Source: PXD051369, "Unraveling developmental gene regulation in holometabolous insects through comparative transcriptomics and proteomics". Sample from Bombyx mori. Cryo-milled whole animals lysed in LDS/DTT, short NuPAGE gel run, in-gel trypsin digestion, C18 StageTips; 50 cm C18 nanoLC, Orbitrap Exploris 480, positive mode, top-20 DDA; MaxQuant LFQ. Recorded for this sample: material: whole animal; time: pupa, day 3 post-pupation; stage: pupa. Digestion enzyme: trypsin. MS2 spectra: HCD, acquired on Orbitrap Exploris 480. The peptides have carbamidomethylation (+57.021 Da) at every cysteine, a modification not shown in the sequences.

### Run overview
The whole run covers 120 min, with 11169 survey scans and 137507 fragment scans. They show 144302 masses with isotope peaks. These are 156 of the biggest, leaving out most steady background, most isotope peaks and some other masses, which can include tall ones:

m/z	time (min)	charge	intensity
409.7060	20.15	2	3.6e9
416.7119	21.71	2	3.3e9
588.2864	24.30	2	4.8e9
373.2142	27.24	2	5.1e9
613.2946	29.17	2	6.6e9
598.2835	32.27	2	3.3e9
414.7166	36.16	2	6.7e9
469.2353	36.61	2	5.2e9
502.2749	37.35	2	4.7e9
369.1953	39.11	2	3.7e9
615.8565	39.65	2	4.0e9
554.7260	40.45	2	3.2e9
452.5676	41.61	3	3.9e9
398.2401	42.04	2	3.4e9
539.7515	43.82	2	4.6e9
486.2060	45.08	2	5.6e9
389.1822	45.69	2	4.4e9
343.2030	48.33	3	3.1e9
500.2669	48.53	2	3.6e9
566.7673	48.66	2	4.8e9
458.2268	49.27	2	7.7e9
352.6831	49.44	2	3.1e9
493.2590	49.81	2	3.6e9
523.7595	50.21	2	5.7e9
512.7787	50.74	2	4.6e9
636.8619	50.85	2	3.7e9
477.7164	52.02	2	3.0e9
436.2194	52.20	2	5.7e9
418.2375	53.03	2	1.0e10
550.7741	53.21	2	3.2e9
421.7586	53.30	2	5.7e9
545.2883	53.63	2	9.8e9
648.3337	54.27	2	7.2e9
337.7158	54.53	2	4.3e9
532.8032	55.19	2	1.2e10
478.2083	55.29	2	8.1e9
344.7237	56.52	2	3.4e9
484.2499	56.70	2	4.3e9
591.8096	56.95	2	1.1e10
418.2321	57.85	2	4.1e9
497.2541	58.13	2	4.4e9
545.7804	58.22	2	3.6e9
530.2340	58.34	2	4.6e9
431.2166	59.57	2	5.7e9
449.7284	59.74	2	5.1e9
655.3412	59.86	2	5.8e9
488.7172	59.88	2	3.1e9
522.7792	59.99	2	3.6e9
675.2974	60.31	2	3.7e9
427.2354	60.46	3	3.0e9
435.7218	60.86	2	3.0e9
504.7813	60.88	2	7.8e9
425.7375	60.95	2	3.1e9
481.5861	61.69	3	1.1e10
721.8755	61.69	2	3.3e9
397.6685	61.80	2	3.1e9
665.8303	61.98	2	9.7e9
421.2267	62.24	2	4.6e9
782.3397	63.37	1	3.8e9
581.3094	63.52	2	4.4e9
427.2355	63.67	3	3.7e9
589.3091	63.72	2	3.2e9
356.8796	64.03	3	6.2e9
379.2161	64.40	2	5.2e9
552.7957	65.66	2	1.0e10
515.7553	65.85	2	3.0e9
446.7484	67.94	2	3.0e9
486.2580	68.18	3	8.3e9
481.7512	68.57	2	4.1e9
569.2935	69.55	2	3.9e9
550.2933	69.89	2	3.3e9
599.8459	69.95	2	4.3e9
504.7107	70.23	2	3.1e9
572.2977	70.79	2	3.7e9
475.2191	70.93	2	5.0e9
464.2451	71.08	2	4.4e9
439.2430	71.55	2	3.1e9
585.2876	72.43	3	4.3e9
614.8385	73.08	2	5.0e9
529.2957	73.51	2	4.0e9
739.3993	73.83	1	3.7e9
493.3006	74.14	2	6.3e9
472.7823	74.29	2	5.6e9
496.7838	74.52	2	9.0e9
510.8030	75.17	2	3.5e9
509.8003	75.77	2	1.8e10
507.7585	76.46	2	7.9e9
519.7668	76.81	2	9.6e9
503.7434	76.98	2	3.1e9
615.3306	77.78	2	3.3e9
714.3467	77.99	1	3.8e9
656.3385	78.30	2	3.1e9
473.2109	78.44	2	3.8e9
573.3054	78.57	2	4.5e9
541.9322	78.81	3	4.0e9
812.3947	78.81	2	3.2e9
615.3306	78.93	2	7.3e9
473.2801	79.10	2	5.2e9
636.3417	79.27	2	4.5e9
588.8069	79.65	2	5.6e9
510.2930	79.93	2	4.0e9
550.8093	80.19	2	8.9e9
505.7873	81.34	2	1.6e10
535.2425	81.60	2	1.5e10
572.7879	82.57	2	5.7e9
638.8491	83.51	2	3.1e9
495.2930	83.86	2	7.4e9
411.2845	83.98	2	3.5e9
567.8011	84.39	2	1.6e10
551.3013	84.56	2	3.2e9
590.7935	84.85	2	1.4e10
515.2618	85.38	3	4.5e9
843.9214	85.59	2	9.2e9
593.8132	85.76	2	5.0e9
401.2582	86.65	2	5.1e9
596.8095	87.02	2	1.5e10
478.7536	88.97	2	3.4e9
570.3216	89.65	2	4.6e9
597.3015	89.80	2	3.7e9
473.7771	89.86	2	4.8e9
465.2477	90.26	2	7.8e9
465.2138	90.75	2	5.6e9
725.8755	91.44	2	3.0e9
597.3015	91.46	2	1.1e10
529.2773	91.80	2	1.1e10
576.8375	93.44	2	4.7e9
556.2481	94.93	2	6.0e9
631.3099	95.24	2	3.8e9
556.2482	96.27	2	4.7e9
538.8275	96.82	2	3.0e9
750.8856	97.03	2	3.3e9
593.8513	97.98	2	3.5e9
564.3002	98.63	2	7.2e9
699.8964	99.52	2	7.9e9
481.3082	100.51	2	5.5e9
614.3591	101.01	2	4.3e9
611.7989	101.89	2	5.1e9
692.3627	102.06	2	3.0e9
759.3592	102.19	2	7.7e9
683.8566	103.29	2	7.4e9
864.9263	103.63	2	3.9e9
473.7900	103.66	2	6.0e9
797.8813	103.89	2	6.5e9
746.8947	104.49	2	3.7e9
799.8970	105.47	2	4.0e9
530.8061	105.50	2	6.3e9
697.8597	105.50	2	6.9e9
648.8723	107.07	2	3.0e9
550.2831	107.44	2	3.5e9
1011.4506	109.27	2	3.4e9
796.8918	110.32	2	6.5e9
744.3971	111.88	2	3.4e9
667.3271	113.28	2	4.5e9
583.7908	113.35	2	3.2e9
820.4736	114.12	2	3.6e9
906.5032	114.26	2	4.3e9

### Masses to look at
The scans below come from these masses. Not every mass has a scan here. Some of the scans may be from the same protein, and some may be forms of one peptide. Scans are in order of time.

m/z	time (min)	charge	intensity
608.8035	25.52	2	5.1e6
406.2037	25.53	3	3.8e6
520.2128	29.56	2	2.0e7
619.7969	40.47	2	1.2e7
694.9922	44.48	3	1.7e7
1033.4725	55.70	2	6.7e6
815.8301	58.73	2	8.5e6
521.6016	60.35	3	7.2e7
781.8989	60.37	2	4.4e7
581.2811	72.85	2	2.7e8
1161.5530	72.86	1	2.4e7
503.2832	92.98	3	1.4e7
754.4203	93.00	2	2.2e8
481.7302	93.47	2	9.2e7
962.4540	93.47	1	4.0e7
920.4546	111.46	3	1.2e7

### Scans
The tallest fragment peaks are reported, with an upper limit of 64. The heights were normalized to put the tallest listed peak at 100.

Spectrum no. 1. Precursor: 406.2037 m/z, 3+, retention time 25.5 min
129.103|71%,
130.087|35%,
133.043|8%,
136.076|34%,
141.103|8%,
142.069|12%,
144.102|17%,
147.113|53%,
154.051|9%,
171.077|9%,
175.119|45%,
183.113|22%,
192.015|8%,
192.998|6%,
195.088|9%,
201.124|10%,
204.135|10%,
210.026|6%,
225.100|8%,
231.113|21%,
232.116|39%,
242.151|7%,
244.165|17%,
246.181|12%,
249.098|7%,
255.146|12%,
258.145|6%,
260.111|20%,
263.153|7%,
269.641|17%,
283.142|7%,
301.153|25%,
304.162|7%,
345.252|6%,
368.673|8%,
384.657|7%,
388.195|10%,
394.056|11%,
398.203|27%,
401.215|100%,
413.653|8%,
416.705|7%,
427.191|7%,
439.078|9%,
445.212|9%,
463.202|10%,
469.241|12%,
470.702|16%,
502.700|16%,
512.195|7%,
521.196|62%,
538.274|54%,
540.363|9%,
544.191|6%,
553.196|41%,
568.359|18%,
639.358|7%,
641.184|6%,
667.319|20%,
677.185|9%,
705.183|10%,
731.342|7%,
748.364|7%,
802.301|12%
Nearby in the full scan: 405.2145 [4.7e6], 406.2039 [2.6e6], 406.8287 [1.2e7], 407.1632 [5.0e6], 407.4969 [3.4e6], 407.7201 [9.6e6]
Top hit: KGDPANCEVVK 99%
Explained peaks:
- y1, 147.113
- y2, 246.181
- y3, 345.252
- y6, 748.364
- b3, 301.153
- b4, 398.203
- b5, 469.241
- y1-H2O, 129.103
- y1-NH3, 130.087
- y6-NH3, 731.342
- b3-H2O, 283.142
- Imm-C(cam), 133.043

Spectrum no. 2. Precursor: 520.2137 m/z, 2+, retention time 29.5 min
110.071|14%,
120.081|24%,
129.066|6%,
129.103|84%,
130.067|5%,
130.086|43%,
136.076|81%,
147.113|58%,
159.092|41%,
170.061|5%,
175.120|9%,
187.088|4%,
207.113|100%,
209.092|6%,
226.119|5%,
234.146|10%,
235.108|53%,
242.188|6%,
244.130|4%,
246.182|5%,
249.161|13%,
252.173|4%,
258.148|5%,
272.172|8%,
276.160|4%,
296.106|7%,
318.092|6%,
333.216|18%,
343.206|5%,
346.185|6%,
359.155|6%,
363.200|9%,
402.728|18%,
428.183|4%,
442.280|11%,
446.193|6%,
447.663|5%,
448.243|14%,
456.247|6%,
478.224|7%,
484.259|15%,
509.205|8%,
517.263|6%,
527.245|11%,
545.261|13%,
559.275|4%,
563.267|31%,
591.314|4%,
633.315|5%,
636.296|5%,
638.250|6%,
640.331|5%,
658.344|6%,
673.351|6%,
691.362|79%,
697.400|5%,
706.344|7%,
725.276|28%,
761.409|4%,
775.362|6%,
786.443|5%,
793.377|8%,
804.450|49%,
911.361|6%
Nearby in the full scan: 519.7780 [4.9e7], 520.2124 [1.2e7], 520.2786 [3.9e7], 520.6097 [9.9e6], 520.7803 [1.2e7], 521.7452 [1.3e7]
Top hit: GAWSECDSK 90%
Explained peaks:
- y1, 147.113
- y2, 234.146
- y4, 509.205
- y5, 638.250
- y6, 725.276
- y7, 911.361
- b2, 129.066
- y1-H2O, 129.103
- y1-NH3, 130.086
- Imm-W, 159.092

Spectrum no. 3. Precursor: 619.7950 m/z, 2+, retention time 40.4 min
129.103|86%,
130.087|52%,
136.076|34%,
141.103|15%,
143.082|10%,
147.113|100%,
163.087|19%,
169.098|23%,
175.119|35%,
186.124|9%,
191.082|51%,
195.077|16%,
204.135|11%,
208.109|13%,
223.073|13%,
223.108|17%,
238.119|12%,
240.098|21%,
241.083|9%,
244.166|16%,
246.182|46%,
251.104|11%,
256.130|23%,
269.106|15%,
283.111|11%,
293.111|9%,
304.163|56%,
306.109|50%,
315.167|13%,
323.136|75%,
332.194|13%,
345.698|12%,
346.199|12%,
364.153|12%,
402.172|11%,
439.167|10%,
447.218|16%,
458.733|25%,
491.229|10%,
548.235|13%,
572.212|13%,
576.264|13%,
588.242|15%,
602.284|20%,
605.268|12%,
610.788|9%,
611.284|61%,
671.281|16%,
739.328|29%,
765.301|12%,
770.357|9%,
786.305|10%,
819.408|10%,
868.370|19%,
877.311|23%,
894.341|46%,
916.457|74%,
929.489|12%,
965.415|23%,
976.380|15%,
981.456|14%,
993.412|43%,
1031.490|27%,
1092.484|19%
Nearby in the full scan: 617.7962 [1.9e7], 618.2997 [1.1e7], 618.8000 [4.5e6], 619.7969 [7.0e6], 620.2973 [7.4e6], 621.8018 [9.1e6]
Relative to scan 1, this peptide measures about 21.99 Da heavier. Shared peaks include that scan's y1 and y2. Moved by the same mass: that scan's b3 to 323.136, b5 to 491.229.
Top hit: KGDPANCEVVK and a sodium ion in place of a proton (+21.982 Da), position not fixed by the fragments 90%
Explained peaks:
- y1, 147.113
- y2, 246.182
- y7, 819.408
- y8, 916.457
- y8++, 458.733
- b2, 186.124
- b3, 323.136
- b5, 491.229
- b6, 605.268
- b7, 765.301
- b8, 894.341
- b9, 993.412
- b10, 1092.484
- y1-H2O, 129.103
- y1-NH3, 130.087
- b2-NH3, 169.098
- b3-NH3, 306.109
- b4-H2O, 402.172
- b6-NH3, 588.242
- b8-NH3, 877.311
- b8-NH3++, 439.167
- b9-NH3, 976.380
- a9, 965.415
- p-H2O++, 610.788
- p-NH3++, 611.284
- int PANCE, 572.212
- int PANCEV, 671.281

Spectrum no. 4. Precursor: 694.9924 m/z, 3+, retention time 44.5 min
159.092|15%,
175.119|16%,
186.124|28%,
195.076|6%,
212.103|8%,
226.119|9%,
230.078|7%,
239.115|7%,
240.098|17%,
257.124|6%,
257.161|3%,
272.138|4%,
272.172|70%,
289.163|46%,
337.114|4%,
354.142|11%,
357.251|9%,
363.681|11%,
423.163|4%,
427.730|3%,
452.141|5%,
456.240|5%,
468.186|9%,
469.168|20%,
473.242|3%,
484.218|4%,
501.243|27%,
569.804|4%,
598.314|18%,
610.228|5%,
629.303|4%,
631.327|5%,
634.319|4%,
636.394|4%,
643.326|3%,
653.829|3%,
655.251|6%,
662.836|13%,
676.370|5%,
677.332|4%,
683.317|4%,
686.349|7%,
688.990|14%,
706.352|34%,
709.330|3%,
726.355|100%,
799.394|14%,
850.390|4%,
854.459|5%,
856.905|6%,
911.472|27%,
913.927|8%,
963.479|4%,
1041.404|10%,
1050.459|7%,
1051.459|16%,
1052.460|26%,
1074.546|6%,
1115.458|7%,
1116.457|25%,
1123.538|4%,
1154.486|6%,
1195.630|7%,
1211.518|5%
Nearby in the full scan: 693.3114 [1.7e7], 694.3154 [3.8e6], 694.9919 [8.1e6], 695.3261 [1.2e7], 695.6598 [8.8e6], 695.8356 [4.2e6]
Top hit: QQNDWSEGGGIGKPQPDNR 99%
Explained peaks:
- y1, 175.119
- y2, 289.163
- y4, 501.243
- y5, 629.303
- y6, 726.355
- y6++, 363.681
- y7++, 427.730
- y8, 911.472
- y8++, 456.240
- y11++, 569.804
- y12, 1195.630
- y12++, 598.314
- y13++, 662.836
- y14++, 706.352
- y15++, 799.394
- y16++, 856.905
- y17++, 913.927
- b2, 257.124
- y2-NH3, 272.138
- y4-NH3, 484.218
- y6-NH3, 709.330
- y13-H2O++, 653.829
- b2-H2O, 239.115
- b2-NH3, 240.098
- b3-NH3, 354.142
- b4-H2O, 468.186
- b4-NH3, 469.168
- b5-NH3, 655.251
- b10-H2O, 1041.404
- b11-H2O, 1154.486
- b12-H2O, 1211.518
- p-H2O+++, 688.990
- int GK, 186.124
- int PQ, 226.119
- int ND, 230.078
- Imm-W, 159.092

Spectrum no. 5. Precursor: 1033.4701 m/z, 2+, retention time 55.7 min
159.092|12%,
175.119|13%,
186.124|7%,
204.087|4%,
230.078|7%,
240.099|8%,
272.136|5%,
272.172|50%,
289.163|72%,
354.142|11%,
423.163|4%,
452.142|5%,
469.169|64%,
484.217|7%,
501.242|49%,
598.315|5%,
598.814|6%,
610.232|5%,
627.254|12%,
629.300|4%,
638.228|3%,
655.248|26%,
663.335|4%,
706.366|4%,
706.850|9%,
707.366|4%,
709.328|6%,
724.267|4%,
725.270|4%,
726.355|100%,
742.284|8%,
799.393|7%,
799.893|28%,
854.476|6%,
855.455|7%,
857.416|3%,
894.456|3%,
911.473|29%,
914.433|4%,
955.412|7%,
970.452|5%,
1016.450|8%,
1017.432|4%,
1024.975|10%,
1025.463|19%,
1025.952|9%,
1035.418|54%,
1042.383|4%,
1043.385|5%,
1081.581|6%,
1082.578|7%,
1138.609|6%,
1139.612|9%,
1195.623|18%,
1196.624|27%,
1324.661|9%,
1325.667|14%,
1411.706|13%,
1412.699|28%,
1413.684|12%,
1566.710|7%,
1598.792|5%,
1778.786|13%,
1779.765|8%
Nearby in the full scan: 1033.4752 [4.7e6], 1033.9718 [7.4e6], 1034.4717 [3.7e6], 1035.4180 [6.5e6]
Against scan 4, this peptide measures about 17.03 Da lighter. Recurring here: that scan's y2, y4, y5, y6, y8, y12, y12++ and y15++. Shifted by that mass: that scan's b2 to 240.099.
Top hit: (pyro)-QQNDWSEGGGIGKPQPDNR 99%
Explained peaks:
- y1, 175.119
- y2, 289.163
- y4, 501.242
- y5, 629.300
- y6, 726.355
- y8, 911.473
- y10, 1081.581
- y11, 1138.609
- y12, 1195.623
- y12++, 598.315
- y13, 1324.661
- y14, 1411.706
- y15++, 799.393
- b2, 240.099
- b3, 354.142
- b4, 469.169
- b5, 655.248
- b6, 742.284
- b10, 1042.383
- y2-NH3, 272.136
- y4-NH3, 484.217
- y6-NH3, 709.328
- b4-NH3, 452.142
- b5-NH3, 638.228
- b6-H2O, 724.267
- a5, 627.254
- int GK, 186.124
- int ND, 230.078
- Imm-W, 159.092
- y12++ M+1, 598.814
- b10 M+1, 1043.385
- y10 M+1, 1082.578
- y13 M+1, 1325.667

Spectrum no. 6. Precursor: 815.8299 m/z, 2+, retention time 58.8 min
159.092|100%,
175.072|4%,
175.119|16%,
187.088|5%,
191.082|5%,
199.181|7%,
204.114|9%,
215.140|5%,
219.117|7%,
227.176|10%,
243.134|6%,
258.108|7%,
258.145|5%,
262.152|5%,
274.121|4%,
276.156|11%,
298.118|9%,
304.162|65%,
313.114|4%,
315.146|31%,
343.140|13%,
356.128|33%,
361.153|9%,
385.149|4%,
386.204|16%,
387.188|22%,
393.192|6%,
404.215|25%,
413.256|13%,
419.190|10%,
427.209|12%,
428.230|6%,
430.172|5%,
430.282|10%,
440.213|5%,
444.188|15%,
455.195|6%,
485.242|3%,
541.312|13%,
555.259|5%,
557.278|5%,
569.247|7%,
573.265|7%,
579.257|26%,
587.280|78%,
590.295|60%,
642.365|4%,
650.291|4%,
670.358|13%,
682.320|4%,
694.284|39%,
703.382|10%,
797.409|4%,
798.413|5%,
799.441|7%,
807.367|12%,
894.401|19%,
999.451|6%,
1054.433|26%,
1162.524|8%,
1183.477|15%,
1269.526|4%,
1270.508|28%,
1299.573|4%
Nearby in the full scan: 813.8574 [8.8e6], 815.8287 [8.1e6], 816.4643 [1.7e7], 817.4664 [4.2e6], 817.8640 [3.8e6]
Top hit: SSWSECSIN(deam)GEMSR 99%
Explained peaks:
- y1, 175.119
- y2, 262.152
- y3, 393.192
- y5, 579.257
- y6, 694.284
- y7, 807.367
- y8, 894.401
- y9, 1054.433
- y10, 1183.477
- y11, 1270.508
- b2, 175.072
- b3, 361.153
- b3-H2O, 343.140
- b4-H2O, 430.172
- Imm-W, 159.092

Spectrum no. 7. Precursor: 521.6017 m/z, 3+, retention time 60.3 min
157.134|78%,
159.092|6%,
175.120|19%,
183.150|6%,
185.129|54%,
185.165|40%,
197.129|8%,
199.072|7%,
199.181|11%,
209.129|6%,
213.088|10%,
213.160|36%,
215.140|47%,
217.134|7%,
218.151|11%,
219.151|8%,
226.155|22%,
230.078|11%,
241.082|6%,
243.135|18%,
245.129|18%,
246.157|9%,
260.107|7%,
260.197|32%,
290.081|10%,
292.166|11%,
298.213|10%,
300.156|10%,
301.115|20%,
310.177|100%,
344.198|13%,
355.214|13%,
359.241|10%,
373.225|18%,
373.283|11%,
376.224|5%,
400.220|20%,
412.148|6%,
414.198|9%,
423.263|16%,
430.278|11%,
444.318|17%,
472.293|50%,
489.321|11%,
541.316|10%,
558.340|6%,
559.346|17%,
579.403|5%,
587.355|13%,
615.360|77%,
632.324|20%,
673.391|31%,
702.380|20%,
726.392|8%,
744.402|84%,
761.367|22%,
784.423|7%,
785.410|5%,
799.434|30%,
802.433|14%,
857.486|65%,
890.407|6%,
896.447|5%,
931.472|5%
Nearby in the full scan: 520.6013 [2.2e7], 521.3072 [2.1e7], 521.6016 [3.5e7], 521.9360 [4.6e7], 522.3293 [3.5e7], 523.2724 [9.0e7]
Top hit: KPFVCEENDALLK 99%
Explained peaks:
- y2, 260.197
- y3, 373.283
- y4, 444.318
- y5, 559.346
- y6, 673.391
- y7, 802.433
- y8, 931.472
- b2, 226.155
- b3, 373.225
- b4, 472.293
- b5, 632.324
- b6, 761.367
- b7, 890.407
- y7-H2O, 784.423
- y7-NH3, 785.410
- b2-NH3, 209.129
- b3-H2O, 355.214
- int DAL, 300.156
- int NDA, 301.115
- int PFV, 344.198
- int NDAL, 414.198
Probably co-isolated: ALLEGQALAR, charge 2, m/z 521.31; its peaks: y1 175.120, b2 185.129, y2 246.157, b3 298.213, y3 359.241, y4 430.278, y5 558.340, y6 615.360, y7 744.402, y8 857.486

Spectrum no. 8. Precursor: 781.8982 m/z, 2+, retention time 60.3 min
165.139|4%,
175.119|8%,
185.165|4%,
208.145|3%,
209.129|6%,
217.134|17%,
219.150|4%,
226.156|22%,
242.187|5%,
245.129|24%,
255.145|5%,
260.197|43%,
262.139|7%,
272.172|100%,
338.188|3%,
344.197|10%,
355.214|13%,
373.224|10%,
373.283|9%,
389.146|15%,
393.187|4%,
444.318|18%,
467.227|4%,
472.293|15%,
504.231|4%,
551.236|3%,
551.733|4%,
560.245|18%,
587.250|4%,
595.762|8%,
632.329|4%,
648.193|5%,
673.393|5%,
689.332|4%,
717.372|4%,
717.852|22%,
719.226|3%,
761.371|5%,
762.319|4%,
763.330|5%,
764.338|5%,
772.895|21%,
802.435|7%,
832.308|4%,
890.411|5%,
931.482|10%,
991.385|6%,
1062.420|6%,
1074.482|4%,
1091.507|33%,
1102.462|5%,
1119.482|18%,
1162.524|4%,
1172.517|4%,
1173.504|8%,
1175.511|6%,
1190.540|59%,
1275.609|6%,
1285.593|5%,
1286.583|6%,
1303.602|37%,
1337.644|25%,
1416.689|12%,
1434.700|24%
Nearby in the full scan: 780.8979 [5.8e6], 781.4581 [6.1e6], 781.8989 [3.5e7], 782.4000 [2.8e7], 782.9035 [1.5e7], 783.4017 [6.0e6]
The same neutral mass as scan 7, at another charge and at about the same time. Shared peaks include that scan's b6, b7, y2, y3, y4, y6, y7 and y8.
Top hit: KPFVCEENDALLK 99%
Explained peaks:
- y2, 260.197
- y3, 373.283
- y4, 444.318
- y6, 673.393
- y7, 802.435
- y8, 931.482
- y9, 1091.507
- y11, 1337.644
- y12, 1434.700
- y12++, 717.852
- b2, 226.156
- b3, 373.224
- b4, 472.293
- b5, 632.329
- b6, 761.371
- b7, 890.411
- b9, 1119.482
- b9++, 560.245
- b10++, 595.762
- b11, 1303.602
- b12, 1416.689
- y2-H2O, 242.187
- y9-NH3, 1074.482
- b2-H2O, 208.145
- b2-NH3, 209.129
- b3-H2O, 355.214
- b9-NH3, 1102.462
- b9-H2O++, 551.236
- b9-NH3++, 551.733
- b10-H2O, 1172.517
- b10-NH3++, 587.250
- b11-H2O, 1285.593
- b11-NH3, 1286.583
- a11, 1275.609
- p-H2O++, 772.895
- int PF-CO, 217.134
- int PF, 245.129
- int PFV, 344.197
- int PFVC, 504.231
- int PFVCEE, 762.319

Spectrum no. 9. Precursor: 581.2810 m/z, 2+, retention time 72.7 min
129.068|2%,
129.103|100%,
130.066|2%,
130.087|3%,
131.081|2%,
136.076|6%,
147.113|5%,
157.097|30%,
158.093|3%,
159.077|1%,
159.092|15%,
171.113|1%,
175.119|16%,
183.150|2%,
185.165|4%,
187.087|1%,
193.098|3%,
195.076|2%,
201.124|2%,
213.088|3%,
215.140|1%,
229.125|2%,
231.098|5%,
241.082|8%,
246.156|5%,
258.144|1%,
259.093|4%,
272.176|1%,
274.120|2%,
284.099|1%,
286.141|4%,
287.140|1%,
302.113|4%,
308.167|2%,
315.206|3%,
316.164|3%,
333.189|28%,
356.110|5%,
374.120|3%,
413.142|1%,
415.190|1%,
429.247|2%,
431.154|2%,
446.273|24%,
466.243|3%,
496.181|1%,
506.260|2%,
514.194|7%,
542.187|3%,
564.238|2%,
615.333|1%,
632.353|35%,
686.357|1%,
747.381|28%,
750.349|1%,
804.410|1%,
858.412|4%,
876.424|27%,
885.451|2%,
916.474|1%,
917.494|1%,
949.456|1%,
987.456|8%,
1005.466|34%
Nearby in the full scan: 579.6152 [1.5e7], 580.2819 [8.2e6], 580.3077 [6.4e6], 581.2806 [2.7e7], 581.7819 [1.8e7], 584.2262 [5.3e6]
Top hit: GVEEDWLSAR 99%
Explained peaks:
- y1, 175.119
- y2, 246.156
- y3, 333.189
- y4, 446.273
- y5, 632.353
- y6, 747.381
- y7, 876.424
- y8, 1005.466
- b2, 157.097
- b3, 286.141
- y1-NH3, 158.093
- y3-NH3, 316.164
- y4-NH3, 429.247
- y5-NH3++, 308.167
- y7-H2O, 858.412
- a2, 129.103
- a3, 258.144
- int SA-CO, 131.081
- int SA, 159.077
- int LS, 201.124
- int EE-CO, 231.098
- int EE-H2O, 241.082
- int EE, 259.093
- int DW-CO, 274.120
- int DW, 302.113
- int EED-H2O, 356.110
- int EED, 374.120
- int EDW, 431.154
- Imm-W, 159.092

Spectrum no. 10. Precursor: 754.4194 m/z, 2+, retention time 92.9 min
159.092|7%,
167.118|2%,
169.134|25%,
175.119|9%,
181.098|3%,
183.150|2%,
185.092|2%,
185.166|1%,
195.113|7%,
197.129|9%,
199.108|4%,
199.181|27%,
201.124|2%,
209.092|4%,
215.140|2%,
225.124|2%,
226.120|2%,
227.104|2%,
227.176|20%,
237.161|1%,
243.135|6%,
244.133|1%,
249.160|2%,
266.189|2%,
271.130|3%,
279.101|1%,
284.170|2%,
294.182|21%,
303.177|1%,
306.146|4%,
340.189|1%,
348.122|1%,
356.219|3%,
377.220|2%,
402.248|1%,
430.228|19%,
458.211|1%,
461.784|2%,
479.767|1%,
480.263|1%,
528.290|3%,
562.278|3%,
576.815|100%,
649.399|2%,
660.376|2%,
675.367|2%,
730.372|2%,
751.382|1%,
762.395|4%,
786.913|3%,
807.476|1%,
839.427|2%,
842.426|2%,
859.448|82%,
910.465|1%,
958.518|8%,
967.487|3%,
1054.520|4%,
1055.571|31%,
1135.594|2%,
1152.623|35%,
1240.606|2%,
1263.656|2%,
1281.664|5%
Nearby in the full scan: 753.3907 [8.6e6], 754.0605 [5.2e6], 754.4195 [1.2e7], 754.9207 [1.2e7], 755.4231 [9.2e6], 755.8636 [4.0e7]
Top hit: ILEPPVPSLCVQR 99%
Explained peaks:
- y1, 175.119
- y2, 303.177
- y3, 402.248
- y4, 562.278
- y5, 675.367
- y6, 762.395
- y7, 859.448
- y7++, 430.228
- y8, 958.518
- y8++, 479.767
- y9, 1055.571
- y9++, 528.290
- y10, 1152.623
- y10++, 576.815
- y11, 1281.664
- b2, 227.176
- b3, 356.219
- b6, 649.399
- y7-NH3, 842.426
- y10-NH3, 1135.594
- y11-H2O, 1263.656
- a2, 199.181
- int PP-CO, 167.118
- int PV-CO, 169.134
- int PS, 185.092
- int PP, 195.113
- int PV, 197.129
- int EP-CO, 199.108
- int SL, 201.124
- int EP-H2O, 209.092
- int LE-CO, 215.140
- int LE-H2O, 225.124
- int EP, 227.104
- int LE, 243.135
- int PPV, 294.182
- int LEP, 340.189
- int PSLC, 458.211

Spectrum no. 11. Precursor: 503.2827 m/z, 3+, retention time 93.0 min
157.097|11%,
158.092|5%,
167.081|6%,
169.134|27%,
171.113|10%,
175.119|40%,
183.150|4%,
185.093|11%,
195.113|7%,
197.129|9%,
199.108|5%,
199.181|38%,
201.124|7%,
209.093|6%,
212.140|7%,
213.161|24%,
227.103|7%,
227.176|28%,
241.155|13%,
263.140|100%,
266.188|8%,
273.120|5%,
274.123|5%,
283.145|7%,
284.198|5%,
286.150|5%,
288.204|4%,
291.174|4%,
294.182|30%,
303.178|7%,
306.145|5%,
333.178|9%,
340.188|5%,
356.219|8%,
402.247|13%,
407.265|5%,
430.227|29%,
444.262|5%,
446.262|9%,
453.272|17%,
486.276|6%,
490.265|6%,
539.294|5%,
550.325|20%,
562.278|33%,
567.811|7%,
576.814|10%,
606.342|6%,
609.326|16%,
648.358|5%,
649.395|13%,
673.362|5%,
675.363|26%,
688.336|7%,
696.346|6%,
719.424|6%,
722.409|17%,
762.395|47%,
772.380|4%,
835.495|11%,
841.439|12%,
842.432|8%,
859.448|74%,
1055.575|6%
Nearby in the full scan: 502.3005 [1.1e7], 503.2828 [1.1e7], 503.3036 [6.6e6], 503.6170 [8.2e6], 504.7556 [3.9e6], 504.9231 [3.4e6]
Same neutral mass as scan 10, in a different charge state and at about the same time. The peaks in common include scan 10's y3, y4, y5, y6, y7, y7++, y9 and y10++.
Top hit: ILEPPVPSLCVQR 99%
Explained peaks:
- y1, 175.119
- y2, 303.178
- y3, 402.247
- y4, 562.278
- y5, 675.363
- y6, 762.395
- y7, 859.448
- y7++, 430.227
- y9, 1055.575
- y10++, 576.814
- b2, 227.176
- b3, 356.219
- b4, 453.272
- b5, 550.325
- b6, 649.395
- y1-NH3, 158.092
- y2-NH3, 286.150
- y7-H2O, 841.439
- y10-H2O++, 567.811
- a2, 199.181
- int PS-CO, 157.097
- int PS-H2O, 167.081
- int PV-CO, 169.134
- int PS, 185.093
- int PP, 195.113
- int PV, 197.129
- int EP-CO, 199.108
- int SL, 201.124
- int EP-H2O, 209.093
- int EP, 227.103
- int LC, 274.123
- int PPV, 294.182
- int LEP, 340.188

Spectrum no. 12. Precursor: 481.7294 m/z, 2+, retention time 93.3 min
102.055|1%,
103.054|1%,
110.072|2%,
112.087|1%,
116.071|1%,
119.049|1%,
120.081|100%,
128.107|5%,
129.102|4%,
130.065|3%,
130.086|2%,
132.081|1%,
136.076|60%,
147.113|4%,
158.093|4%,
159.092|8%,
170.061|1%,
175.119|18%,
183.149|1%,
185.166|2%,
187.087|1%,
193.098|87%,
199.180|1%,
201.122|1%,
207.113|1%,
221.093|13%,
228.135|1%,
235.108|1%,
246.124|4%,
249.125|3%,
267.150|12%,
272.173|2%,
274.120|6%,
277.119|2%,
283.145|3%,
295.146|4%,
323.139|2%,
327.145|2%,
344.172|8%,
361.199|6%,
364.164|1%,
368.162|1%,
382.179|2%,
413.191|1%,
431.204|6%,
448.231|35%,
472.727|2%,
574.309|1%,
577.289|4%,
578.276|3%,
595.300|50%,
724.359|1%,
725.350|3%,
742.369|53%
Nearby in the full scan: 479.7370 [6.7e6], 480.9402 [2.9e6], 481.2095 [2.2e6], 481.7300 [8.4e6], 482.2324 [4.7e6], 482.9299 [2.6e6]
Top hit: GYFFSWR 99%
Explained peaks:
- y1, 175.119
- y2, 361.199
- y3, 448.231
- y4, 595.300
- y5, 742.369
- b2, 221.093
- b3, 368.162
- y1-NH3, 158.093
- y2-NH3, 344.172
- y3-NH3, 431.204
- y4-H2O, 577.289
- y4-NH3, 578.276
- y5-H2O, 724.359
- a2, 193.098
- p-H2O++, 472.727
- int FS-CO, 207.113
- int FS, 235.108
- int SW-CO, 246.124
- int FF-CO, 267.150
- int SW, 274.120
- int FF, 295.146
- int FFS-H2O, 364.164
- int FFS, 382.179
- Imm-R-NH3, 112.087
- Imm-F, 120.081
- Imm-Y, 136.076
- Imm-W, 159.092

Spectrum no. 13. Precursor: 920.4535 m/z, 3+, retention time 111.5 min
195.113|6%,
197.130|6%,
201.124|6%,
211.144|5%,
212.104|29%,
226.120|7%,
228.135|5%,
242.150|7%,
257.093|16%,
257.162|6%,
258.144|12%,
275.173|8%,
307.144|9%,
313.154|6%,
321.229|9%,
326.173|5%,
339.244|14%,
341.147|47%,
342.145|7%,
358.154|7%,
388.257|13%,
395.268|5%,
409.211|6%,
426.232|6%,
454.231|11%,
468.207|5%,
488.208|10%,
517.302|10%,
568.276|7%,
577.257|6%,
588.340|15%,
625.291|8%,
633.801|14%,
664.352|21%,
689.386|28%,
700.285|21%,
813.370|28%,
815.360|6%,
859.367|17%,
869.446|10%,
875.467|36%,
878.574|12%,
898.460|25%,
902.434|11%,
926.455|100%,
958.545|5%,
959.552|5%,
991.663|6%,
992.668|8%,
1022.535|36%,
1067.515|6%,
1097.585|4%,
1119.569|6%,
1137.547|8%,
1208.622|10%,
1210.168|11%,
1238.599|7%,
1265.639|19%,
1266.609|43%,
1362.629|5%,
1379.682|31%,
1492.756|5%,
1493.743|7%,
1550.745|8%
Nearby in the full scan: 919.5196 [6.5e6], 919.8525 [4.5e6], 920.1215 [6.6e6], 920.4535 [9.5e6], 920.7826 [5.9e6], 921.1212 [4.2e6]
Top hit: GCNRPDLLPNEINGWFWTAELQK selected as M+1 99%
Explained peaks:
- y2, 275.173
- y3, 388.257
- y4, 517.302
- y5, 588.340
- y6, 689.386
- y7, 875.467
- y8, 1022.535
- y9, 1208.622
- y10, 1265.639
- y12, 1492.756
- b4, 488.208
- b6, 700.285
- b7, 813.370
- b8, 926.455
- b10, 1137.547
- b11++, 633.801
- b12, 1379.682
- b14, 1550.745
- y2-H2O, 257.162
- y2-NH3, 258.144
- b11-NH3++, 625.291
- a8, 898.460
- int LP, 211.144
- int PN, 212.104
- int IN, 228.135
- int LQ, 242.150
- int PDL, 326.173
- int PNE, 341.147
- int NGW, 358.154
- int LPNE, 454.231
- int PNEIN, 568.276
- int GWFW, 577.257

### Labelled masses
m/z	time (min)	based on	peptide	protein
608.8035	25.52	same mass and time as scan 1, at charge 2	KGDPANCEVVK	Bmmiple
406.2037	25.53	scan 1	KGDPANCEVVK	Bmmiple
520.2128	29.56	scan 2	GAWSECDSK	Bmmiple
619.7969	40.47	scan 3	KGDPANCEVVK + a sodium ion in place of a proton (+21.982 Da) (site open)	Bmmiple
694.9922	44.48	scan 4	QQNDWSEGGGIGKPQPDNR	C-type lectin (Q06FJ6)
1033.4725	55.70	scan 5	(pyro)-QQNDWSEGGGIGKPQPDNR	C-type lectin (Q06FJ6)
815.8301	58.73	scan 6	SSWSECSIN(deam)GEMSR	Bmmiple
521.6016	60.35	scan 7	KPFVCEENDALLK	C-type lectin (Q06FJ6)
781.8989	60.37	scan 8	KPFVCEENDALLK	C-type lectin (Q06FJ6)
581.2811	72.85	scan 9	GVEEDWLSAR	C-type lectin (Q06FJ6)
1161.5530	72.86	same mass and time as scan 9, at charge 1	GVEEDWLSAR	C-type lectin (Q06FJ6)
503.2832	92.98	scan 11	ILEPPVPSLCVQR	C-type lectin (Q06FJ6)
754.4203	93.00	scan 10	ILEPPVPSLCVQR	C-type lectin (Q06FJ6)
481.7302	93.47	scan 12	GYFFSWR	C-type lectin (Q06FJ6)
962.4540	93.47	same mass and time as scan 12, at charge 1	GYFFSWR	C-type lectin (Q06FJ6)
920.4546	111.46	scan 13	GCNRPDLLPNEINGWFWTAELQK selected as M+1	C-type lectin (Q06FJ6)

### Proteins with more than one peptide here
- Scans 1, 2, 3 and 6: 3 peptides of Pleiotrophin-like protein (Bmmiple, Q8T100). These scans cover residues 54-62, 74-84 and 99-112 of its 162 residues.
- Scans 4, 5, 7, 8, 9, 10, 11, 12 and 13: 6 peptides of C-type lectin (767624, Q06FJ6). These scans cover residues 24-36, 47-53, 59-68, 113-135, 143-161 and 195-207 of its 218 residues.